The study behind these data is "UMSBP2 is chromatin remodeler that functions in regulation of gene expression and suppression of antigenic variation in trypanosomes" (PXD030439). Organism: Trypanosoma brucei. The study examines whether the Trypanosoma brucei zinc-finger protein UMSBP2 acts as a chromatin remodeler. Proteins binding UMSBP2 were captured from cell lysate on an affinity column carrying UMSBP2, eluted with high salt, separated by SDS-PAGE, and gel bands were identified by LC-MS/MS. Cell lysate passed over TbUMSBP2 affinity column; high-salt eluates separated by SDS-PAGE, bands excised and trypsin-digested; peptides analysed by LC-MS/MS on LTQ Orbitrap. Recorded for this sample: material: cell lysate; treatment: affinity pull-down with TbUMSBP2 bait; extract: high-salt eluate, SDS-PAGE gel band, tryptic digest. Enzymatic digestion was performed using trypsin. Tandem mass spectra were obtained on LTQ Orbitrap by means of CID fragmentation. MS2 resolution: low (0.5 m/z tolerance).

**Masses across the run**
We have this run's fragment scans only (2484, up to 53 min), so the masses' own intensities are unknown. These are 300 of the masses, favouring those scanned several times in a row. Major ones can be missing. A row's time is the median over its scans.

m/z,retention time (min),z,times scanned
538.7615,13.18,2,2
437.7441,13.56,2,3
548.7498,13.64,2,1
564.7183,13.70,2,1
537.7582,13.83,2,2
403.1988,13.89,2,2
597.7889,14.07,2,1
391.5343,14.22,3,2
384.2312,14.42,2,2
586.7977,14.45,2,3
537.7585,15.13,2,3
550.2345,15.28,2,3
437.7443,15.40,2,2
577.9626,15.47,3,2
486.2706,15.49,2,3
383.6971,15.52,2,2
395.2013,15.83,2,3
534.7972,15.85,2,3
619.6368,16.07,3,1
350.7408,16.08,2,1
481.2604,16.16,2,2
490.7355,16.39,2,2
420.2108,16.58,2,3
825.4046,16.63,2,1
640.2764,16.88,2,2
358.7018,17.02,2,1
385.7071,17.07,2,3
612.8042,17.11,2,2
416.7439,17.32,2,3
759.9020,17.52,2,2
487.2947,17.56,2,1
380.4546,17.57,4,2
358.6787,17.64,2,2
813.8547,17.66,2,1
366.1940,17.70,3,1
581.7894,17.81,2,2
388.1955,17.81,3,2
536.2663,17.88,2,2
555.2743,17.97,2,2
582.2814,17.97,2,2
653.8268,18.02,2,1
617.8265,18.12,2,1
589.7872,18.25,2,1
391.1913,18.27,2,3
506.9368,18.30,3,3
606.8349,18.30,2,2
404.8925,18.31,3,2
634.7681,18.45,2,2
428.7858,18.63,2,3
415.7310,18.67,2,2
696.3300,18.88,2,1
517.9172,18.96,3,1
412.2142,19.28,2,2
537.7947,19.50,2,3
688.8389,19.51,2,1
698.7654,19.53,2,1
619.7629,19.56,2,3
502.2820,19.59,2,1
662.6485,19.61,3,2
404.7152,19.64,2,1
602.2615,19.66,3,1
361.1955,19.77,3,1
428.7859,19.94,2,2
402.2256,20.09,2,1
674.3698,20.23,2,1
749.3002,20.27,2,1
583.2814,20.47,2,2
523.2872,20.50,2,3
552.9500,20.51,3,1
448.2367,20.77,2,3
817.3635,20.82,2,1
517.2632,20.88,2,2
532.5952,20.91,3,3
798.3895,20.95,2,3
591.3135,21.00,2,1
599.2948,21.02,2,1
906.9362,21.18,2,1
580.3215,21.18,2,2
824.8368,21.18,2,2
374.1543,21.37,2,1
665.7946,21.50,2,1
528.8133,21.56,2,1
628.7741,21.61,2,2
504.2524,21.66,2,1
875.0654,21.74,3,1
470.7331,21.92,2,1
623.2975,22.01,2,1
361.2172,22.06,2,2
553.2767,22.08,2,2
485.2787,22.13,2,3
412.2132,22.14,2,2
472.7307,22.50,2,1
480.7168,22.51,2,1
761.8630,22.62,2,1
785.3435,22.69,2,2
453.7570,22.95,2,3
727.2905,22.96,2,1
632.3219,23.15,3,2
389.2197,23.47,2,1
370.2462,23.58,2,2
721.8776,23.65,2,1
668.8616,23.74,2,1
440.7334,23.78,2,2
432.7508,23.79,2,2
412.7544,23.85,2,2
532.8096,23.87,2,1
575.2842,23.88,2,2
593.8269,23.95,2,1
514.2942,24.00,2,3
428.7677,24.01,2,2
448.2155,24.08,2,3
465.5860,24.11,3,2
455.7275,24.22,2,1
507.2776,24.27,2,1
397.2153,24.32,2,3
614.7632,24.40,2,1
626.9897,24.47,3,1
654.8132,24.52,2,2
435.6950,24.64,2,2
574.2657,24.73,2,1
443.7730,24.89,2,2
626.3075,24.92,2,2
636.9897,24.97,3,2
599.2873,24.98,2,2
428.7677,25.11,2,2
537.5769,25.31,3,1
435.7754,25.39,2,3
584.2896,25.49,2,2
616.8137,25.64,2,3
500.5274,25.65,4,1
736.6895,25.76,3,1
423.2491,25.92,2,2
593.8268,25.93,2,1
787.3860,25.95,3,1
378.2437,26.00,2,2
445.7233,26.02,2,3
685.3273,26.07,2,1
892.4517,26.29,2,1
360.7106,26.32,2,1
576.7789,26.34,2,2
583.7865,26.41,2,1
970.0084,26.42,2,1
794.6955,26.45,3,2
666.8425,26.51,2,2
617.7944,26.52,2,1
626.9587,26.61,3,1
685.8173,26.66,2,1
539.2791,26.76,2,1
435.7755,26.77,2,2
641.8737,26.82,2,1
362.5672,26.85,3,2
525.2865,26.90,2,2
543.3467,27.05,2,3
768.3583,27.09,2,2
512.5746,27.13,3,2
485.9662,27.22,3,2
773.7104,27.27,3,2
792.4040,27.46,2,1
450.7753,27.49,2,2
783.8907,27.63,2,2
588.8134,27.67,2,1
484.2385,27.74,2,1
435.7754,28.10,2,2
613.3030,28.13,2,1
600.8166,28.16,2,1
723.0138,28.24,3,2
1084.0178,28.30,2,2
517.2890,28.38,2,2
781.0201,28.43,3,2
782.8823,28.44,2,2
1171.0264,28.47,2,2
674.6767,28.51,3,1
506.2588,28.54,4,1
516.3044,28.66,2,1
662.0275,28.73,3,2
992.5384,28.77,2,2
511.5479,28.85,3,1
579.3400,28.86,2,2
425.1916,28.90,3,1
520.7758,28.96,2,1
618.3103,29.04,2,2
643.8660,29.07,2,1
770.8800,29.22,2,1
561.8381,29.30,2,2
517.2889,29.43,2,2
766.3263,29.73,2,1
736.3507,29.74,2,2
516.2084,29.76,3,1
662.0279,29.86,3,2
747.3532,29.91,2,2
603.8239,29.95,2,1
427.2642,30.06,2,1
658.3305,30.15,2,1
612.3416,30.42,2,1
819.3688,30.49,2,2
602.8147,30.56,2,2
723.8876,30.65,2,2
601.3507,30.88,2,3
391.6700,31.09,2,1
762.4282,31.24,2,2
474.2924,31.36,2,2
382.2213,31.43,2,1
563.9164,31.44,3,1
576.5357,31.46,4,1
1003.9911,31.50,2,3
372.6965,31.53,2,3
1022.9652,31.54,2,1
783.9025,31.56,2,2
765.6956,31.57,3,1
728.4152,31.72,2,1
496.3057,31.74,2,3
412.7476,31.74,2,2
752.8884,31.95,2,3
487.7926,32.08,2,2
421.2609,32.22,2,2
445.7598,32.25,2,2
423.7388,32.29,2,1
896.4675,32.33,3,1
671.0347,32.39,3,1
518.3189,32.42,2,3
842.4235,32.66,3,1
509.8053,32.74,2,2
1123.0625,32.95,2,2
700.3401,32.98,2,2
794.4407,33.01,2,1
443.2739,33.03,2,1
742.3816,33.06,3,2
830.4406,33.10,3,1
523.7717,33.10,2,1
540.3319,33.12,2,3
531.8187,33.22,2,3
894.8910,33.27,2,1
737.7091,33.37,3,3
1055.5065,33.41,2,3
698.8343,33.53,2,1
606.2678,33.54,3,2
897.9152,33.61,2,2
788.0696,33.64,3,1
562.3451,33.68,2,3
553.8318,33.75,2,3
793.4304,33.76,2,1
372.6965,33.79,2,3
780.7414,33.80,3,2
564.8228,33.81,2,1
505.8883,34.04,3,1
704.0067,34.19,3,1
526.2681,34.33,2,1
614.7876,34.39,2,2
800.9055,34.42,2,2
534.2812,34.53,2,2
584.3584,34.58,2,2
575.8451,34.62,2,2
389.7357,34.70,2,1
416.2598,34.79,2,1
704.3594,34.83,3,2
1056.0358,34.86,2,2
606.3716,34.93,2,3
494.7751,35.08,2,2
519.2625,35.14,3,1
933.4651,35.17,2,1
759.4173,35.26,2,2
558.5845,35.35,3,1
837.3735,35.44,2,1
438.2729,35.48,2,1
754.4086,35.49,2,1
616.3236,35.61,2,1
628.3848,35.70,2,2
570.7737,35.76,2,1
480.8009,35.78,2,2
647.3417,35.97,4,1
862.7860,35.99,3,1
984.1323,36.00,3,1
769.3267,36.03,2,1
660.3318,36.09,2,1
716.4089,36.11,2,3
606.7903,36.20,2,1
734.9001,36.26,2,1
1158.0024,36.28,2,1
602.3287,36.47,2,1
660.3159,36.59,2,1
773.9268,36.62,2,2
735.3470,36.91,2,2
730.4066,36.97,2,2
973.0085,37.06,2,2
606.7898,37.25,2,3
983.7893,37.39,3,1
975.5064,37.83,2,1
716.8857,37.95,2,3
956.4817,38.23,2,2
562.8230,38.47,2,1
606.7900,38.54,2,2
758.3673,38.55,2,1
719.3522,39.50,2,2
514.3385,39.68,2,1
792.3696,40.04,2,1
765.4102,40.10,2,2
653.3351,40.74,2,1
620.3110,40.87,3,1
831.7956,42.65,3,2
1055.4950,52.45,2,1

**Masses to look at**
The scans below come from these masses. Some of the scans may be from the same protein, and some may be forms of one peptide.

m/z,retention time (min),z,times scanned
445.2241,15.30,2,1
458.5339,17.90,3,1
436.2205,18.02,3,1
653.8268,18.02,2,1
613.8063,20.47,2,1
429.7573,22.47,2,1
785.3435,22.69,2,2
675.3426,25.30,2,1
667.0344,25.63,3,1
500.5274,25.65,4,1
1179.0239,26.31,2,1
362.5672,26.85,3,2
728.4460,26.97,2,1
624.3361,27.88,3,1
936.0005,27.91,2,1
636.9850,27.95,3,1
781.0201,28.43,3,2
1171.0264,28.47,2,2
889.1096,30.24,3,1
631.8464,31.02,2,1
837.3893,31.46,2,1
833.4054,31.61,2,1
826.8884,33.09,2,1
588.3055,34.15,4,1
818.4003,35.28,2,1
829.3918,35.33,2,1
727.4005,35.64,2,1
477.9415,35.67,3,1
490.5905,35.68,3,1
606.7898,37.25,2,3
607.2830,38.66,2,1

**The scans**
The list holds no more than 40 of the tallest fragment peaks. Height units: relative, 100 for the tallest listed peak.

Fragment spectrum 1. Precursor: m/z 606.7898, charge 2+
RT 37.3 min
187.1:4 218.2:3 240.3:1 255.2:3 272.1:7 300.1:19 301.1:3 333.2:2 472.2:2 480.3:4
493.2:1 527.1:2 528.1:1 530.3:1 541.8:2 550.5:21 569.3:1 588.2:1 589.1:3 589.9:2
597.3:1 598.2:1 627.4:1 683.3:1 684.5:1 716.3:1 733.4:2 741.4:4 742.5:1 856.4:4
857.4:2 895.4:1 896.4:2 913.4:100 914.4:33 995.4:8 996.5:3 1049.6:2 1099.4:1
Fragment ions: y(2) at 218.2; y(3) at 333.2; y(4) at 480.3; y(6) at 741.4; y(7) at 856.4; y(8) at 913.4; y(9)++ at 550.5; b(2) at 300.1; b(4) at 472.2; b(6) at 733.4; b(8) at 995.4; a(2) at 272.1; y(6) 13C at 742.5; y(7) 13C at 857.4; y(8) 13C at 914.4; b(8) 13C at 996.5
Peptide matches:
1) LWGDNFFDAK (99%)
Protein: Elongation factor 2 (Tb10.70.2650, Q38BE4)

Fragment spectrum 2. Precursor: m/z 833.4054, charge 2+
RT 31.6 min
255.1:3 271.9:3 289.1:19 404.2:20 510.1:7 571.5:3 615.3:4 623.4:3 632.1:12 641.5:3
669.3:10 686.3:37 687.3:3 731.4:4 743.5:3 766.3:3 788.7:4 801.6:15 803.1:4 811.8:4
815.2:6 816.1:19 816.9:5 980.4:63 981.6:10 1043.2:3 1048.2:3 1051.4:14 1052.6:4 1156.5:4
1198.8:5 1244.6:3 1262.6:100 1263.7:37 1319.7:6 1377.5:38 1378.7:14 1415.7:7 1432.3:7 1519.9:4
Fragment ions: y(4) at 510.1; y(5) at 623.4; y(8) at 980.4; y(9) at 1051.4; y(11) at 1262.6; y(11)++ at 632.1; y(12) at 1377.5; b(2) at 289.1; b(3) at 404.2; b(5) at 615.3; b(6) at 686.3; b(9) at 1043.2; b(10) at 1156.5; b(11) at 1319.7; b(13) at 1519.9; y(11)-H2O at 1244.6; b(2)-NH3 at 271.9; b(6)-NH3 at 669.3; b(7)-NH3 at 766.3; b(12)-NH3 at 1415.7; b(6) 13C at 687.3; y(8) 13C at 981.6; y(9) 13C at 1052.6; y(11) 13C at 1263.7; y(12) 13C at 1378.7
Peptide matches:
1) NC[Propionamide]DPNAPLM[Oxidation]LYISK (75%)
Protein: Elongation factor 2 (Tb10.70.2650, Q38BE4), if the peptide is right

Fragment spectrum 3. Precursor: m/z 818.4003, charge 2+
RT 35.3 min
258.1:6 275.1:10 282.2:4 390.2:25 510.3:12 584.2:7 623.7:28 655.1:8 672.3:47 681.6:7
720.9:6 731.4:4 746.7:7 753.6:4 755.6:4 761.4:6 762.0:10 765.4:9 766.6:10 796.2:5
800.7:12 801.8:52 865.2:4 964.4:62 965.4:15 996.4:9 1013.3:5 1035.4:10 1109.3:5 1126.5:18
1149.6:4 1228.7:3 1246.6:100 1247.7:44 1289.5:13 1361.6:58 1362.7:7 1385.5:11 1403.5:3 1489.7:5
Fragment ions: y(4) at 510.3; y(8) at 964.4; y(9) at 1035.4; y(10) at 1149.6; y(11) at 1246.6; y(12) at 1361.6; y(12)++ at 681.6; y(13)++ at 761.4; b(2) at 275.1; b(3) at 390.2; b(6) at 672.3; b(9) at 1013.3; b(10) at 1126.5; b(11) at 1289.5; b(13) at 1489.7; y(11)-H2O at 1228.7; b(2)-NH3 at 258.1; b(5)-NH3 at 584.2; b(6)-NH3 at 655.1; b(8)-NH3 at 865.2; b(9)-NH3 at 996.4; b(10)-NH3 at 1109.3; b(12)-NH3 at 1385.5; y(8) 13C at 965.4; y(11) 13C at 1247.7; y(12) 13C at 1362.7
Peptide matches:
1) NC[Carbamidomethyl]DPNAPLMLYISK (99%)
Protein: Elongation factor 2 (Tb10.70.2650, Q38BE4)

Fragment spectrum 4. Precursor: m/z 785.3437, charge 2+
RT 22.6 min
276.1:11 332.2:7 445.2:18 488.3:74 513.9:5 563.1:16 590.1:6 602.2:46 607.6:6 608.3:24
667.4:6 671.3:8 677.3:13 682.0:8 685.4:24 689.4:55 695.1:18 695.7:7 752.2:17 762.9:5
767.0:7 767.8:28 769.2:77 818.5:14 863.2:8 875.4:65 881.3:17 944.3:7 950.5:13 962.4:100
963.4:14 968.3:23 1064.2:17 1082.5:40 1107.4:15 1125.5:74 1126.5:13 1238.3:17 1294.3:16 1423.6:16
Fragment ions: y(2) at 276.1; y(4) at 488.3; y(5) at 602.2; y(6) at 689.4; y(7) at 818.5; y(8) at 875.4; y(9) at 962.4; y(10) at 1125.5; y(10)++ at 563.1; y(11) at 1238.3; y(12)++ at 685.4; b(3) at 332.2; b(4) at 445.2; b(5) at 608.3; b(6) at 695.1; b(7) at 752.2; b(8) at 881.3; b(9) at 968.3; b(10) at 1082.5; b(12) at 1294.3; b(13) at 1423.6; y(6)-H2O at 671.3; y(9)-H2O at 944.3; y(10)-H2O at 1107.4; b(5)-H2O at 590.1; b(6)-H2O at 677.3; b(8)-H2O at 863.2; b(9)-H2O at 950.5; b(10)-H2O at 1064.2; a(6) at 667.4; y(9) 13C at 963.4; y(10) 13C at 1126.5
Peptide matches:
1) AEMLYSGESNPDEK (99%)
Protein: Elongation factor 2 (Tb10.70.2650, Q38BE4)

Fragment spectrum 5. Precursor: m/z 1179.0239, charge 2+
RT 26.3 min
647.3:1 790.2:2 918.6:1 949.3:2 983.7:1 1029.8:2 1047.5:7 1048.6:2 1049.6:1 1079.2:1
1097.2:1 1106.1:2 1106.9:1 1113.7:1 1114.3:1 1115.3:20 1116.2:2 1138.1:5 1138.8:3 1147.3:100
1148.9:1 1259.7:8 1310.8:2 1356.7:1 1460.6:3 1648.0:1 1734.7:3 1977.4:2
Fragment ions: y(7) at 918.6; y(8) at 1047.5; y(10) at 1259.7; y(12) at 1460.6; b(12) at 1310.8; y(8) 13C at 1048.6
Peptide matches:
1) AEM[Oxidation]LYSGESNPDEKYYM[Oxidation]GIK (90%)
Protein: Elongation factor 2 (Tb10.70.2650, Q38BE4)

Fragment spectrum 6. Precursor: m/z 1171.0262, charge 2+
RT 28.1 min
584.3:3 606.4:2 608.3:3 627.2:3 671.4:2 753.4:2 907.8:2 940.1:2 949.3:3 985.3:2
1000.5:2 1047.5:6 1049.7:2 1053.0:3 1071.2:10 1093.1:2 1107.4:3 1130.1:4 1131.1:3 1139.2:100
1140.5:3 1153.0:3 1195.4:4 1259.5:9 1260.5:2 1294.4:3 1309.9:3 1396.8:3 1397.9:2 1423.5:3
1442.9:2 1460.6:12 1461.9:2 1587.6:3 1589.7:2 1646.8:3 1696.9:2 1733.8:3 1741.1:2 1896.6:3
Against scan 5, the neutral mass is about 16.00 Da lighter. Recurring here: that scan's y(8), y(10) and y(12). Moved by the same mass: scan 5's b(12) to 1294.4.
Fragment ions: y(5) at 627.2; y(8) at 1047.5; y(10) at 1259.5; y(12) at 1460.6; y(13) at 1589.7; y(14) at 1646.8; y(15) at 1733.8; y(16) at 1896.6; y(18)++ at 1071.2; b(5) at 608.3; b(12) at 1294.4; b(13) at 1423.5; y(10) 13C at 1260.5
Peptide matches:
1) AEMLYSGESNPDEKYYM[Oxidation]GIK (99%)
Protein: Elongation factor 2 (Tb10.70.2650, Q38BE4)

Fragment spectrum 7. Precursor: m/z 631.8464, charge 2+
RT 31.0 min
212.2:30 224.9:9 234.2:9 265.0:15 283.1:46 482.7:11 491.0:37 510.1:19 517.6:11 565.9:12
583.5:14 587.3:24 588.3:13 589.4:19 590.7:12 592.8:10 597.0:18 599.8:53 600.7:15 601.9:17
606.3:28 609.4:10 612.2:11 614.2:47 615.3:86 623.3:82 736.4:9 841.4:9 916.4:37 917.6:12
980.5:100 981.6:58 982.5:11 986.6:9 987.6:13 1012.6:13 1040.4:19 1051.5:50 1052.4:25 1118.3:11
Fragment ions: y(2) at 234.2; y(4) at 510.1; y(5) at 623.3; y(8) at 980.5; y(8)++ at 491.0; y(9) at 1051.5; y(10)++ at 583.5; b(2) at 212.2; b(3) at 283.1; b(8) at 916.4; y(5)-NH3 at 606.3; b(3)-H2O at 265.0; b(7)-NH3 at 736.4; b(8) 13C at 917.6; y(8) 13C at 981.6; y(9) 13C at 1052.4
Peptide matches:
1) PNAPLM[Oxidation]LYISK (99%)
Protein: Elongation factor 2 (Tb10.70.2650, Q38BE4)

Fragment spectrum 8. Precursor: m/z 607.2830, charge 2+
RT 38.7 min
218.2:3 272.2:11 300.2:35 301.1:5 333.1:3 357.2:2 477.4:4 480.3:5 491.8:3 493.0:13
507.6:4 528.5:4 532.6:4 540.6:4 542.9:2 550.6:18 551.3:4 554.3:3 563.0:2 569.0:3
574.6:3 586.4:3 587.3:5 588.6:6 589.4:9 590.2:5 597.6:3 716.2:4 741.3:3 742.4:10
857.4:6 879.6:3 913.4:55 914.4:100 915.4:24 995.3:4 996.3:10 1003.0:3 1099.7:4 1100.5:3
Against scan 1, the neutral mass is about 0.99 Da heavier. The peaks in common include that scan's b(2), y(2), y(3), y(4) and y(9)++.
Fragment ions: y(2) at 218.2; y(3) at 333.1; y(4) at 480.3; y(6) at 742.4; y(7) at 857.4; y(8) at 914.4; y(9) at 1100.5; y(9)++ at 550.6; b(2) at 300.2; b(3) at 357.2; b(5) at 587.3; b(8) at 996.3; a(2) at 272.2; y(8) 13C at 915.4
Peptide matches:
1) LWGDN[Deamidated]FFDAK (98%)
Protein: Elongation factor 2 (Tb10.70.2650, Q38BE4)

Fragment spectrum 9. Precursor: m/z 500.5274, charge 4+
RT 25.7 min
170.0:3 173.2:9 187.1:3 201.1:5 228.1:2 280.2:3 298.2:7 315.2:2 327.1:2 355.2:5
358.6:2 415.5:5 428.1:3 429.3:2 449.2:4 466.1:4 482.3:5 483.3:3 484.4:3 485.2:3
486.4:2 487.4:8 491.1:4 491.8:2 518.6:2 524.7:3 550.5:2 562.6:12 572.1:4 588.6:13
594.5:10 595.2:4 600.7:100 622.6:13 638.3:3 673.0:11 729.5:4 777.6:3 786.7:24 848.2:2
Fragment ions: y(10)++ at 622.6; y(11)++ at 673.0; y(12)++ at 729.5; y(13)++ at 786.7; y(14)+++ at 562.6; y(15)+++ at 600.7; b(2) at 201.1; b(3) at 315.2; b(4) at 428.1; y(3)-NH3 at 355.2; y(15)-H2O+++ at 594.5; b(3)-NH3 at 298.2; a(2) at 173.2
Peptide matches:
1) SLNINLTTEEREQVPKK (99%)
Protein: Elongation factor 2 (Tb10.70.2650, Q38BE4)

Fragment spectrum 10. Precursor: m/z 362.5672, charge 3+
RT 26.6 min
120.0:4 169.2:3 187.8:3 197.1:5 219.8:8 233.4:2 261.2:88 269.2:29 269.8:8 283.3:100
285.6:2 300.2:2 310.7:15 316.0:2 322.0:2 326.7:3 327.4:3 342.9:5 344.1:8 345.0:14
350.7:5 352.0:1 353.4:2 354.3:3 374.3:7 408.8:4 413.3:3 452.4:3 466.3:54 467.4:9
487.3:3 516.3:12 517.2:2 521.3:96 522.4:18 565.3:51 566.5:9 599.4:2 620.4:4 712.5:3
Fragment ions: y(2) at 261.2; y(3) at 374.3; y(3)++ at 187.8; y(4) at 521.3; y(5) at 620.4; y(5)++ at 310.7; y(7)++ at 408.8; b(4) at 466.3; b(5) at 565.3; b(5)++ at 283.3; b(6) at 712.5; b(7)++ at 413.3; b(4) 13C at 467.4; y(4) 13C at 522.4; b(5) 13C at 566.5
Peptide matches:
1) IRPVVFINK (99%)
Protein: Elongation factor 2 (Tb10.70.2650, Q38BE4)

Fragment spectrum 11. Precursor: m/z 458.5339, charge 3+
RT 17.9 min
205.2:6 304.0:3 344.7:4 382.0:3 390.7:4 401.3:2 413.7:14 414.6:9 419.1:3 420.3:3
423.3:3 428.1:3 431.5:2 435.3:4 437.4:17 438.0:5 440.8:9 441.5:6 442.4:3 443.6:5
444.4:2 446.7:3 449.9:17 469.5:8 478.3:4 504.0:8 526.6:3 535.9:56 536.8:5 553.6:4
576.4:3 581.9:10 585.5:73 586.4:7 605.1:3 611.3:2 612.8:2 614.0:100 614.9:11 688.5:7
Fragment ions: y(4) at 611.3; y(6)++ at 413.7; y(7)++ at 478.3; y(9)++ at 585.5; y(10)++ at 614.0; b(2) at 205.2; b(4) at 419.1; y(8)++ or b(9)++ at 535.9
Peptide matches:
1) FGVDESKM[Oxidation]C[Carbamidomethyl]ER (99%)
Protein: Elongation factor 2 (Tb10.70.2650, Q38BE4)

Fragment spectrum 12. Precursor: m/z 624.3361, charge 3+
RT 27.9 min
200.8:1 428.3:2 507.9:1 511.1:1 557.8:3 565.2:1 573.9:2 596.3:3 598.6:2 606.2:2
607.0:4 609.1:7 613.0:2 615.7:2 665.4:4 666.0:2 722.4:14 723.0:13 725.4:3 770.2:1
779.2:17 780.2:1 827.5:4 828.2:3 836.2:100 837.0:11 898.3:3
Relative to scan 9, this peptide measures about 128.09 Da lighter. Shifted by that mass, divided by the ion's charge: scan 9's y(11)++ to 609.1 (y(10)++ here), y(12)++ to 665.4 (y(11)++ here), y(13)++ to 722.4 (y(12)++ here), y(15)+++ to 557.8 (y(14)+++ here).
Fragment ions: y(10)++ at 609.1; y(11)++ at 665.4; y(12)++ at 722.4; y(13)++ at 779.2; y(14)++ at 836.2; y(14)+++ at 557.8
Peptide matches:
1) SLNINLTTEEREQVPK (90%)
Protein: Elongation factor 2 (Tb10.70.2650, Q38BE4)

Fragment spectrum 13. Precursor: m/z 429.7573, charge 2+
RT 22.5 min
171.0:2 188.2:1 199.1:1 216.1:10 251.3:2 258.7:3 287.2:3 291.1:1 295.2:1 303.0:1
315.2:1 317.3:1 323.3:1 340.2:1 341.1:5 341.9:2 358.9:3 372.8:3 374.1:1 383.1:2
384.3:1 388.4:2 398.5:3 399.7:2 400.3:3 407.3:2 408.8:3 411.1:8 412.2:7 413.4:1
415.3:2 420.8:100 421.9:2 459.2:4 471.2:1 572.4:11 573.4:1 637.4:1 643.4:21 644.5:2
Fragment ions: y(5) at 459.2; y(6) at 572.4; y(7) at 643.4; y(8)++ at 372.8; b(2) at 216.1; b(4) at 400.3; parent-H2O++ at 420.8; y(6) 13C at 573.4; y(7) 13C at 644.5
Peptide matches:
1) NTALAAIGK (99%)
Protein: Heat shock protein, putative (Tb10.389.0880, Q388X2)

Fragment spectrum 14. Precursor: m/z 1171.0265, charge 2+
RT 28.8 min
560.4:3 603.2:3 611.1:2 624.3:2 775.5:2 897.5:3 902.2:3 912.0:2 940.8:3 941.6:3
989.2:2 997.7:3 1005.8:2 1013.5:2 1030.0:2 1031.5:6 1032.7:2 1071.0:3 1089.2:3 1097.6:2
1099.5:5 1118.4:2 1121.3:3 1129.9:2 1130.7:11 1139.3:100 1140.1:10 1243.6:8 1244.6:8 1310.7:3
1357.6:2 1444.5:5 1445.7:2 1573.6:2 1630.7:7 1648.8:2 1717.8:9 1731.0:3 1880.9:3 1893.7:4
Against scan 5, the neutral mass is about 15.99 Da lighter. Recurring here: that scan's b(12). Shifted by that mass: that scan's y(8) to 1031.5, y(10) to 1243.6, y(12) to 1444.5.
Fragment ions: y(5) at 611.1; y(8) at 1031.5; y(10) at 1243.6; y(11) at 1357.6; y(12) at 1444.5; y(13) at 1573.6; y(14) at 1630.7; y(15) at 1717.8; y(16) at 1880.9; y(16)++ at 940.8; y(17)++ at 997.7; y(18)++ at 1071.0; b(5) at 624.3; b(8) at 897.5; b(12) at 1310.7; b(16) at 1893.7; y(8)-H2O at 1013.5; y(8) 13C at 1032.7; y(10) 13C at 1244.6; y(12) 13C at 1445.7
Peptide matches:
1) AEM[Oxidation]LYSGESNPDEKYYMGIK (99%)
Protein: Elongation factor 2 (Tb10.70.2650, Q38BE4)

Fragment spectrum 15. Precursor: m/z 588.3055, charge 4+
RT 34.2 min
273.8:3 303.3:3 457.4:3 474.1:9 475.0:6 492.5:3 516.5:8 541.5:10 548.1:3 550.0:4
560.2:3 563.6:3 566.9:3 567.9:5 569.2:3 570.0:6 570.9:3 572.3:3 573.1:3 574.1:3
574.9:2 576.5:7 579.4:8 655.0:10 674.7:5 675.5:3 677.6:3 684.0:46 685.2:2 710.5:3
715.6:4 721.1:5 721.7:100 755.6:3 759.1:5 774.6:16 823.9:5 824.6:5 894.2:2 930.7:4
Fragment ions: y(2) at 303.3; y(13)++ at 710.5; y(13)+++ at 474.1; y(15)++ at 774.6; y(19)+++ at 655.0; y(20)+++ at 684.0; y(21)+++ at 721.7
Peptide matches:
1) STLSDSLVGAAGIIKM[Oxidation]EDAGDKR (90%)
Protein: Elongation factor 2 (Tb10.70.2650, Q38BE4)

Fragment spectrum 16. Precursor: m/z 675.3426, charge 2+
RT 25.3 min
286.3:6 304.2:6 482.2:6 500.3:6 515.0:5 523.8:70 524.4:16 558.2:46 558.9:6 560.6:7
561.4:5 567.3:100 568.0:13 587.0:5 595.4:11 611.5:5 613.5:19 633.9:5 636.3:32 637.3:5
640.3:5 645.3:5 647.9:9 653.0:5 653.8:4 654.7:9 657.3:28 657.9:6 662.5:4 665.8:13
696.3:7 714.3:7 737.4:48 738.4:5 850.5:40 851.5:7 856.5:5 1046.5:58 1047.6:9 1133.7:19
Fragment ions: y(5) at 636.3; y(6) at 737.4; y(7) at 850.5; y(9) at 1046.5; y(9)++ at 523.8; y(10) at 1133.7; y(10)++ at 567.3; b(3) at 304.2; b(5) at 500.3; b(6) at 613.5; b(7) at 714.3; b(3)-H2O at 286.3; b(5)-H2O at 482.2; b(6)-H2O at 595.4; b(7)-H2O at 696.3; b(8)-H2O at 856.5; y(5) 13C at 637.3; y(6) 13C at 738.4; y(7) 13C at 851.5; y(9) 13C at 1047.6
Peptide matches:
1) SESPVLTC[Carbamidomethyl]STLR (90%)
Protein: Heat shock protein, putative (Tb10.389.0880, Q388X2)

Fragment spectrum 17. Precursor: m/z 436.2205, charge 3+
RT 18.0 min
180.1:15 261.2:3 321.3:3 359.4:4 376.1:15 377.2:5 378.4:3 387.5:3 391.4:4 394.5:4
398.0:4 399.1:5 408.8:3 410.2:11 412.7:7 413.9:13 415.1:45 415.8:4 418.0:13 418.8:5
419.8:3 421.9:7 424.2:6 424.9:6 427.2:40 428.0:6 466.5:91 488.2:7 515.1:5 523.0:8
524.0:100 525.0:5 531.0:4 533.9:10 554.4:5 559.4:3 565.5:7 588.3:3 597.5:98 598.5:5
Fragment ions: y(3) at 359.4; y(3)++ at 180.1; y(4) at 488.2; y(7)++ at 415.8; y(8)++ at 466.5; y(9)++ at 524.0; y(10)++ at 597.5; b(2) at 261.2; b(3) at 376.1; b(7)++ at 410.2; b(3) 13C at 377.2
Peptide matches:
1) IM[Oxidation]DTRADEIAR (99%)
Protein: Elongation factor 2 (Tb10.70.2650, Q38BE4)

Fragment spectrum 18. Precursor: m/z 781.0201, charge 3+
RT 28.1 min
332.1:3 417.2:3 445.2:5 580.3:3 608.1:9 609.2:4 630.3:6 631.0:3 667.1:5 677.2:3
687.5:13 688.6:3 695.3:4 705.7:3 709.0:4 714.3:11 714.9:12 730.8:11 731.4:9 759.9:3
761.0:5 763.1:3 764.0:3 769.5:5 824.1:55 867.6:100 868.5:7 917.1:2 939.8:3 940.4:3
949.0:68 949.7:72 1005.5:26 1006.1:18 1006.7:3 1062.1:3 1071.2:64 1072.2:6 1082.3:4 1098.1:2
Relative to scan 4, this peptide measures about 771.37 Da heavier. Shared peaks include scan 4's b(3), b(4), b(5), b(6) and b(10). Shifted by that mass, divided by the ion's charge: that scan's y(10)++ to 949.0 (y(16)++ here), y(12)++ to 1071.2 (y(18)++ here).
Fragment ions: y(10)++ at 630.3; y(11)++ at 687.5; y(12)++ at 730.8; y(14)++ at 824.1; y(15)++ at 867.6; y(16)++ at 949.0; y(17)++ at 1005.5; y(18)++ at 1071.2; y(18)+++ at 714.3; b(3) at 332.1; b(4) at 445.2; b(5) at 608.1; b(6) at 695.3; b(10) at 1082.3; b(19)++ at 1098.1; b(6)-H2O at 677.2; a(4) at 417.2
Peptide matches:
1) AEMLYSGESNPDEKYYM[Oxidation]GIK (99%)
Protein: Elongation factor 2 (Tb10.70.2650, Q38BE4)

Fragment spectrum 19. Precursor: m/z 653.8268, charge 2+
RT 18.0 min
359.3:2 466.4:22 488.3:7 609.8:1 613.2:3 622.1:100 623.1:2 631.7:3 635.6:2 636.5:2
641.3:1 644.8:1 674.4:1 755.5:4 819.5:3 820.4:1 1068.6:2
The same neutral mass as scan 17, in a different charge state and at about the same time. The peaks in common include that scan's y(3), y(4) and y(8)++.
Fragment ions: y(3) at 359.3; y(4) at 488.3; y(8)++ at 466.4; b(7) at 819.5; b(7) 13C at 820.4
Peptide matches:
1) IM[Oxidation]DTRADEIAR (90%)
Protein: Elongation factor 2 (Tb10.70.2650, Q38BE4)

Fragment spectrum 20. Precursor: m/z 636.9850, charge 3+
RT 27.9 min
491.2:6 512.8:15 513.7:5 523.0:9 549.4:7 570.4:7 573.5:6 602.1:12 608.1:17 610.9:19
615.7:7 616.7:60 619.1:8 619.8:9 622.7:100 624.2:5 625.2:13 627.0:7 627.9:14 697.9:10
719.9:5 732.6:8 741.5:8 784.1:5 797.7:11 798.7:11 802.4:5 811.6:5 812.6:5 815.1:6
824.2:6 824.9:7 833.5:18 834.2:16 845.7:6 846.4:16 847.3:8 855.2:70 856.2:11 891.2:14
Fragment ions: y(10)++ at 627.9; y(12)++ at 741.5; y(13)++ at 797.7; y(14)++ at 855.2; y(15)+++ at 608.1; b(9)++ at 512.8; b(12)++ at 719.9; b(13)++ at 784.1; b(14)++ at 833.5
Peptide matches:
1) SLNINLTTEEREQVPK + a calcium ion in place of two protons (+37.947 Da) (site open) (40%)
Protein: Elongation factor 2 (Tb10.70.2650, Q38BE4), if the peptide is right

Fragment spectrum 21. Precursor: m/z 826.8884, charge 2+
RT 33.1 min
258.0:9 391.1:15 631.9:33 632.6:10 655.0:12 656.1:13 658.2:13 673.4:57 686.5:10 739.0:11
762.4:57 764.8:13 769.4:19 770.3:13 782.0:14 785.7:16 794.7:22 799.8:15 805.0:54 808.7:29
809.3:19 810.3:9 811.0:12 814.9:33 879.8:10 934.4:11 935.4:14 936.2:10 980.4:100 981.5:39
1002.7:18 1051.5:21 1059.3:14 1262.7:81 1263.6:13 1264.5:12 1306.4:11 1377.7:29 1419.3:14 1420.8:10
Relative to scan 7, this peptide measures about 390.08 Da heavier. Shared peaks include that scan's y(8) and y(9). Shifted by that mass: that scan's b(3) to 673.4 (b(6) here), b(8) to 1306.4 (b(11) here).
Fragment ions: y(8) at 980.4; y(9) at 1051.5; y(11) at 1262.7; y(11)++ at 631.9; y(12) at 1377.7; y(13)++ at 769.4; b(3) at 391.1; b(6) at 673.4; b(11) at 1306.4; b(2)-H2O at 258.0; b(6)-NH3 at 656.1; y(8) 13C at 981.5; y(11) 13C at 1263.6
Peptide matches:
1) N[Deamidated]C[Carbamidomethyl]DPNAPLM[Oxidation]LYISK (98%)
Protein: Elongation factor 2 (Tb10.70.2650, Q38BE4)

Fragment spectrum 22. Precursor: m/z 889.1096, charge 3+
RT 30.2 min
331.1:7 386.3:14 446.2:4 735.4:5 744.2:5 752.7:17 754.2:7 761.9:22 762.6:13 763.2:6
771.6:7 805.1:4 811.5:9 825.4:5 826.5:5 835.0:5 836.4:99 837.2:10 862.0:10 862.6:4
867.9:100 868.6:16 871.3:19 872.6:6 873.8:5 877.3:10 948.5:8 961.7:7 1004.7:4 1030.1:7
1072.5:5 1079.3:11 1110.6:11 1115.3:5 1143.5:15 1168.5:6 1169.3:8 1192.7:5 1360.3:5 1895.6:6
Fragment ions: y(2) at 331.1; y(3) at 446.2; y(6) at 771.6; y(6)++ at 386.3; y(13)++ at 761.9; y(14)++ at 811.5; y(16)++ at 961.7; y(17)++ at 1030.1; b(7) at 744.2; b(10) at 1143.5; b(18)++ at 1004.7; b(20)++ at 1110.6; b(21)++ at 1168.5; y(15)-H2O++ or y(15)-NH3++ at 871.3
Peptide matches:
1) STAISM[Oxidation]HYHVPPEIISDLPDDRR (90%)
Protein: Elongation factor 2 (Tb10.70.2650, Q38BE4)

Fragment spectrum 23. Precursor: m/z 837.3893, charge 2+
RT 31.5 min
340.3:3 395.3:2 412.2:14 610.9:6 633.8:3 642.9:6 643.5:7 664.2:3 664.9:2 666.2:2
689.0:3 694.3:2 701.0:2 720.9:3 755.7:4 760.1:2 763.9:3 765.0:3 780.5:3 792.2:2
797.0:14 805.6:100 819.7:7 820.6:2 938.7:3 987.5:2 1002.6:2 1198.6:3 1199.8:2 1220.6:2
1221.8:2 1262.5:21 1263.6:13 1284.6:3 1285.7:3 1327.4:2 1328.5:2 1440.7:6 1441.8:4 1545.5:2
Fragment ions: y(11) at 1262.5; y(13)++ at 780.5; b(3) at 412.2; b(6) at 694.3; b(11) at 1327.4; b(12) at 1440.7; b(3)-NH3 at 395.3; y(11) 13C at 1263.6; b(11) 13C at 1328.5; b(12) 13C at 1441.8
Peptide matches:
1) NC[Carbamidomethyl]DPNAPLM[Oxidation]LYISK with a sodium ion in place of a proton (+21.982 Da); the site is not settled (40%)
Protein: Elongation factor 2 (Tb10.70.2650, Q38BE4), if the peptide is right

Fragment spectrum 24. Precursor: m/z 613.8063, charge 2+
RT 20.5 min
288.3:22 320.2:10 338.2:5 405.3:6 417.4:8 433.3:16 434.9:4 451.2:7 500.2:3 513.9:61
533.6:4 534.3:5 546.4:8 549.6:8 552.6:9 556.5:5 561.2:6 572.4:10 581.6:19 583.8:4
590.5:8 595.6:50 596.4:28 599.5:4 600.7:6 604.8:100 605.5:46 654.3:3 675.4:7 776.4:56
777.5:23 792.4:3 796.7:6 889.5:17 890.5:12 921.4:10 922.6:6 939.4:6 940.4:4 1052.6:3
Fragment ions: y(2) at 288.3; y(3) at 417.4; y(4) at 546.4; y(5) at 675.4; y(6) at 776.4; y(7) at 889.5; y(8)++ at 513.9; y(9)++ at 549.6; b(3) at 338.2; b(4) at 451.2; b(5) at 552.6; b(8) at 939.4; b(9) at 1052.6; b(3)-H2O at 320.2; b(4)-H2O at 433.3; b(5)-H2O at 534.3; b(7)-H2O at 792.4; b(8)-H2O at 921.4; parent-H2O++ at 604.8; y(6) 13C at 777.5; y(7) 13C at 890.5; b(8)-H2O 13C at 922.6; b(8) 13C at 940.4
Peptide matches:
1) EAHITEEELR (99%)
Protein: Heat shock protein, putative (Tb10.389.0880, Q388X2)

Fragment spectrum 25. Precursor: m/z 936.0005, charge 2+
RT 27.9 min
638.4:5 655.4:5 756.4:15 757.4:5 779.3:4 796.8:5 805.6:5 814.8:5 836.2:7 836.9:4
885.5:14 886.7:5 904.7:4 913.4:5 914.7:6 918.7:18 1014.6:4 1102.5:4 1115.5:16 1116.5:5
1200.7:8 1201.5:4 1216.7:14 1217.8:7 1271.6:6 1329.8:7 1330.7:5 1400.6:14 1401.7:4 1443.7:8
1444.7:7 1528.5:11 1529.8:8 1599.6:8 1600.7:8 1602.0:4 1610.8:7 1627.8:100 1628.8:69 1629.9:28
Fragment ions: y(7) at 885.5; y(8) at 1014.6; y(10) at 1216.7; y(11) at 1329.8; y(12) at 1443.7; y(14)++ at 836.2; b(6) at 655.4; b(11) at 1271.6; b(12) at 1400.6; b(13) at 1528.5; b(14) at 1627.8; b(6)-NH3 at 638.4; b(14)-NH3 at 1610.8; y(6) or b(7) at 756.4; y(9) or b(10) at 1115.5; y(7) 13C at 886.7; y(10) 13C at 1217.8; y(11) 13C at 1330.7; b(12) 13C at 1401.7; y(12) 13C at 1444.7; b(14) 13C at 1628.8
Peptide matches:
1) SLNINLTTEEREQVPK (99%)
Protein: Elongation factor 2 (Tb10.70.2650, Q38BE4)

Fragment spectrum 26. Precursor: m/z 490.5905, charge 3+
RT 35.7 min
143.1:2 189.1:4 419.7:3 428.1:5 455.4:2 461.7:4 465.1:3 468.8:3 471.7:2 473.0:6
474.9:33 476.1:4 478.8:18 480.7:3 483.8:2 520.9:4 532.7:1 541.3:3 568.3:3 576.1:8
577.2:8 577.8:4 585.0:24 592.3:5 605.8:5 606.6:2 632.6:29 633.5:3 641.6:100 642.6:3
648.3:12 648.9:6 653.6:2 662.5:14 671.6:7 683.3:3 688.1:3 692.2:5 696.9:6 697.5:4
Fragment ions: no ion series assigned
Peptide matches: unassigned

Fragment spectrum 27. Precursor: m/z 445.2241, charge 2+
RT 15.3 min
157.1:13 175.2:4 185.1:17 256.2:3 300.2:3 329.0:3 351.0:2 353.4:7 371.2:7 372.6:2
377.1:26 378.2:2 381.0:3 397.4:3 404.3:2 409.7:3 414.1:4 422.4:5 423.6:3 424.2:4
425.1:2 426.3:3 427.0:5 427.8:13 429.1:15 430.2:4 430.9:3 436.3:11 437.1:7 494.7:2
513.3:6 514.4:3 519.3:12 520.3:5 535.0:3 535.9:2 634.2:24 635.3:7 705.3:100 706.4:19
Fragment ions: y(1) at 175.2; y(3) at 377.1; y(5) at 519.3; y(6) at 634.2; y(7) at 705.3; y(8)++ at 409.7; b(2) at 185.1; b(3) at 256.2; b(4) at 371.2; b(6) at 513.3; b(5)-H2O at 424.2; a(2) or y(1)-H2O at 157.1; parent-H2O++ at 436.3; y(3) 13C at 378.2; y(5) 13C at 520.3; y(6) 13C at 635.3; y(7) 13C at 706.4
Peptide matches:
1) AIADAASDR (99%)
Protein: Heat shock protein, putative (Tb10.389.0880, Q388X2)

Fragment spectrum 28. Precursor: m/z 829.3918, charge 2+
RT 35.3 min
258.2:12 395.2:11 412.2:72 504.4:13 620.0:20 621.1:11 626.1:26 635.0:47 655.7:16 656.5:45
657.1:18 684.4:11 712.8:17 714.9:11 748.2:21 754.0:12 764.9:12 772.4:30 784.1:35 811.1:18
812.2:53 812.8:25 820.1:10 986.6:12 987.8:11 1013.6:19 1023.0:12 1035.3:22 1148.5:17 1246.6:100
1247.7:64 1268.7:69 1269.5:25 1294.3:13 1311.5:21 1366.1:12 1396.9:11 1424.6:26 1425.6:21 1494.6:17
Relative to scan 3, this peptide measures about 21.98 Da heavier. The peaks in common include that scan's y(11). Shifted by that mass, divided by the ion's charge: scan 3's b(3) to 412.2, b(9) to 1035.3, b(10) to 1148.5, b(11) to 1311.5, y(13)++ to 772.4.
Fragment ions: y(11) at 1246.6; y(13)++ at 772.4; b(3) at 412.2; b(9) at 1035.3; b(10) at 1148.5; b(11) at 1311.5; b(12) at 1424.6; b(2)-NH3 at 258.2; b(3)-NH3 at 395.2; b(11)-NH3 at 1294.3; b(13)-NH3 at 1494.6; parent-H2O++ at 820.1; y(11) 13C at 1247.7; b(12) 13C at 1425.6
Peptide matches:
1) NC[Carbamidomethyl]DPNAPLMLYISK, carrying a sodium ion in place of a proton (+21.982 Da) at an undetermined site (90%)
Protein: Elongation factor 2 (Tb10.70.2650, Q38BE4)

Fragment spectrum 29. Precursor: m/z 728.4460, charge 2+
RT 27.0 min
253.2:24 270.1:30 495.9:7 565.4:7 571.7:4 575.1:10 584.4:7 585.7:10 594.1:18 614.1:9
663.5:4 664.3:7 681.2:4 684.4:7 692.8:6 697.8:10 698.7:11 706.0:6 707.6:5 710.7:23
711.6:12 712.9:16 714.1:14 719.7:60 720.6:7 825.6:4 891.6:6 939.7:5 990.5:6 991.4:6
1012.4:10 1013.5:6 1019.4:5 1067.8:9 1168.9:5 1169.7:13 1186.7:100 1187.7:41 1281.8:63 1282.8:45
Relative to scan 10, this peptide measures about 370.20 Da heavier. The peaks in common include scan 10's b(5). Moved by the same mass, divided by the ion's charge: that scan's y(4) to 891.6 (y(7) here), y(5) to 990.5 (y(8) here), y(5)++ to 495.9 (y(8)++ here), y(7)++ to 594.1 (y(10)++ here).
Fragment ions: y(7) at 891.6; y(8) at 990.5; y(8)++ at 495.9; y(10) at 1186.7; y(10)++ at 594.1; b(2) at 270.1; b(5) at 565.4; b(7) at 825.6; b(8) at 939.7; b(9) at 1067.8; b(11) at 1281.8; y(10)-H2O at 1168.9; y(10)-NH3 at 1169.7; b(2)-NH3 at 253.2; a(6) at 684.4; parent-H2O++ at 719.7; y(10) 13C at 1187.7; b(11) 13C at 1282.8
Peptide matches:
1) IRPVVFINKVDR (99%)
Protein: Elongation factor 2 (Tb10.70.2650, Q38BE4)

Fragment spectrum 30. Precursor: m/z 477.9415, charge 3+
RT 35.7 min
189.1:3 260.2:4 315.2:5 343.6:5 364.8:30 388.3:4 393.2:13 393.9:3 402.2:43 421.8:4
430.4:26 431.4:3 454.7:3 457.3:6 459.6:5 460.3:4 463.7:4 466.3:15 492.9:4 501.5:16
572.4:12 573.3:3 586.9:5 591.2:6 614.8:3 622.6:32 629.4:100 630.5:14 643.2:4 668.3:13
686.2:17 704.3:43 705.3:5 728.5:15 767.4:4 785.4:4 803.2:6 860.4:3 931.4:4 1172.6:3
Fragment ions: y(2) at 260.2; y(4) at 430.4; y(5) at 501.5; y(6) at 572.4; y(7) at 629.4; y(7)++ at 315.2; y(8) at 728.5; y(8)++ at 364.8; y(13)++ at 622.6; b(2) at 189.1; b(6) at 591.2; b(7) at 704.3; b(8) at 803.2; b(8)++ at 402.2; b(9) at 860.4; b(10) at 931.4; b(10)++ at 466.3; b(13) at 1172.6; b(13)++ at 586.9; b(7)-H2O at 686.2; b(8)-H2O at 785.4; b(8)-H2O++ at 393.2; b(10)-H2O++ at 457.3; b(11)-H2O++ at 492.9; y(4) 13C at 431.4; y(7) 13C at 630.5; b(7) 13C at 705.3
Peptide matches:
1) STLSDSLVGAAGIIK (99%)
Protein: Elongation factor 2 (Tb10.70.2650, Q38BE4)

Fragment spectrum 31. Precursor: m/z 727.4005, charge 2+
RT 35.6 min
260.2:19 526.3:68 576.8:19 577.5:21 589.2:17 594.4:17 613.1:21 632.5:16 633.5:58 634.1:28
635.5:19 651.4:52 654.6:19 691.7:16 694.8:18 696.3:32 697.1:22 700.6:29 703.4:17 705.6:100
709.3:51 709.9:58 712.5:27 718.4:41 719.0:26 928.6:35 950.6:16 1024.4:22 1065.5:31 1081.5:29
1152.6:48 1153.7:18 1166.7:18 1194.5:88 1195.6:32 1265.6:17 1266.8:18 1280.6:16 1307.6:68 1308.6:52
Against scan 30, the neutral mass is about 21.98 Da heavier. Recurring here: scan 30's y(2). Moved by the same mass, divided by the ion's charge: scan 30's b(6) to 613.1, b(13) to 1194.5, y(13)++ to 633.5.
Fragment ions: y(2) at 260.2; y(10) at 928.6; y(11) at 1065.5; y(12) at 1152.6; y(12)++ at 576.8; y(13) at 1265.6; y(13)++ at 633.5; b(5) at 526.3; b(6) at 613.1; b(11) at 1024.4; b(12) at 1081.5; b(13) at 1194.5; b(14) at 1307.6; parent-H2O++ at 718.4; y(12) 13C at 1153.7; b(13) 13C at 1195.6; b(14) 13C at 1308.6
Peptide matches:
1) STLSDSLVGAAGIIK and a sodium ion in place of a proton (+21.982 Da), position not fixed by the fragments (90%)
Protein: Elongation factor 2 (Tb10.70.2650, Q38BE4)

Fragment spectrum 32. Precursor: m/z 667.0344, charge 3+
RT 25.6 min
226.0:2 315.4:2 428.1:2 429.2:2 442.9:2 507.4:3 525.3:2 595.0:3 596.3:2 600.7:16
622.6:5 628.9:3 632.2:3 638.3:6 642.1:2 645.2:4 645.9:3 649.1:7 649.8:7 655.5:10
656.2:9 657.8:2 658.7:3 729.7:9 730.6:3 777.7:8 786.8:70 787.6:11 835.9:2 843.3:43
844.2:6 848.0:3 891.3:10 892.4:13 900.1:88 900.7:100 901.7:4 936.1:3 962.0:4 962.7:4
Same neutral mass as scan 9, at another charge and at about the same time. The peaks in common include that scan's b(3), y(10)++, y(12)++, y(13)++ and y(15)+++.
Fragment ions: y(8)++ at 507.4; y(10)++ at 622.6; y(12)++ at 729.7; y(13)++ at 786.8; y(14)++ at 843.3; y(15)++ at 900.1; y(15)+++ at 600.7; b(3) at 315.4; b(6) at 655.5; y(15)-H2O++ at 891.3; b(5)-NH3 at 525.3
Peptide matches:
1) SLNINLTTEEREQVPKK (99%)
Protein: Elongation factor 2 (Tb10.70.2650, Q38BE4)

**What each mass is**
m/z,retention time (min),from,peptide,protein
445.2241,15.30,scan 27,AIADAASDR,"Heat shock protein, putative (Q388X2)"
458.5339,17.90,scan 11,FGVDESKM[Oxidation]C[Carbamidomethyl]ER,Elongation factor 2 (Q38BE4)
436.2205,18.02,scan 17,IM[Oxidation]DTRADEIAR,Elongation factor 2 (Q38BE4)
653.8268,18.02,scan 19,IM[Oxidation]DTRADEIAR,Elongation factor 2 (Q38BE4)
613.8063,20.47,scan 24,EAHITEEELR,"Heat shock protein, putative (Q388X2)"
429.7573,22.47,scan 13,NTALAAIGK,"Heat shock protein, putative (Q388X2)"
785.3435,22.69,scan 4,AEMLYSGESNPDEK,Elongation factor 2 (Q38BE4)
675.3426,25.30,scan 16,SESPVLTC[Carbamidomethyl]STLR,"Heat shock protein, putative (Q388X2)"
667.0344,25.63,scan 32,SLNINLTTEEREQVPKK,Elongation factor 2 (Q38BE4)
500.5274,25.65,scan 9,SLNINLTTEEREQVPKK,Elongation factor 2 (Q38BE4)
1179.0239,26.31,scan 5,AEM[Oxidation]LYSGESNPDEKYYM[Oxidation]GIK,Elongation factor 2 (Q38BE4)
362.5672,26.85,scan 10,IRPVVFINK,Elongation factor 2 (Q38BE4)
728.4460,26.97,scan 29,IRPVVFINKVDR,Elongation factor 2 (Q38BE4)
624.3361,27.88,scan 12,SLNINLTTEEREQVPK,Elongation factor 2 (Q38BE4)
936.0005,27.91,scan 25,SLNINLTTEEREQVPK,Elongation factor 2 (Q38BE4)
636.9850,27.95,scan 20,SLNINLTTEEREQVPK + a calcium ion in place of two protons (+37.947 Da) (site open) (only a guess),"Elongation factor 2 (Q38BE4), if the peptide is right"
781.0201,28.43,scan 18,AEMLYSGESNPDEKYYM[Oxidation]GIK,Elongation factor 2 (Q38BE4)
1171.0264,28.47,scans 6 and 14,AEM[Oxidation]LYSGESNPDEKYYMGIK,Elongation factor 2 (Q38BE4)
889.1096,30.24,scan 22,STAISM[Oxidation]HYHVPPEIISDLPDDRR,Elongation factor 2 (Q38BE4)
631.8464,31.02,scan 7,PNAPLM[Oxidation]LYISK,Elongation factor 2 (Q38BE4)
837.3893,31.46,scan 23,"NC[Carbamidomethyl]DPNAPLM[Oxidation]LYISK, carrying a sodium ion in place of a proton (+21.982 Da) at an undetermined site (only a guess)","Elongation factor 2 (Q38BE4), if the peptide is right"
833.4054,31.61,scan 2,NC[Propionamide]DPNAPLM[Oxidation]LYISK (uncertain),"Elongation factor 2 (Q38BE4), if the peptide is right"
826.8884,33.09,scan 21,N[Deamidated]C[Carbamidomethyl]DPNAPLM[Oxidation]LYISK,Elongation factor 2 (Q38BE4)
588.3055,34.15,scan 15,STLSDSLVGAAGIIKM[Oxidation]EDAGDKR,Elongation factor 2 (Q38BE4)
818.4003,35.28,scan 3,NC[Carbamidomethyl]DPNAPLMLYISK,Elongation factor 2 (Q38BE4)
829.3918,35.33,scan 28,"NC[Carbamidomethyl]DPNAPLMLYISK and a sodium ion in place of a proton (+21.982 Da), position not fixed by the fragments",Elongation factor 2 (Q38BE4)
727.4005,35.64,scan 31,STLSDSLVGAAGIIK with a sodium ion in place of a proton (+21.982 Da); the site is not settled,Elongation factor 2 (Q38BE4)
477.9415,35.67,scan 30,STLSDSLVGAAGIIK,Elongation factor 2 (Q38BE4)
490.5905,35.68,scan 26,no label,-
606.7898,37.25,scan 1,LWGDNFFDAK,Elongation factor 2 (Q38BE4)
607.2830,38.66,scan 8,LWGDN[Deamidated]FFDAK,Elongation factor 2 (Q38BE4)

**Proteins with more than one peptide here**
- Scans 1, 3, 4, 5, 6, 7, 8, 9, 10, 11, 12, 14, 15, 17, 18, 19, 21, 22, 25, 28, 29, 30, 31 and 32: 14 peptides of Elongation factor 2 (Tb10.70.2650, Q38BE4). These scans cover residues 33-66, 72-94, 149-160, 231-251, 300-316 and 351-384 of its 846 residues. Scans 2, 20 and 23 may belong here too.
- Scans 13, 16, 24 and 27: 4 peptides of Heat shock protein, putative (Tb10.389.0880, Q388X2). These scans cover residues 665-673, 696-714 and 740-751 of its 811 residues.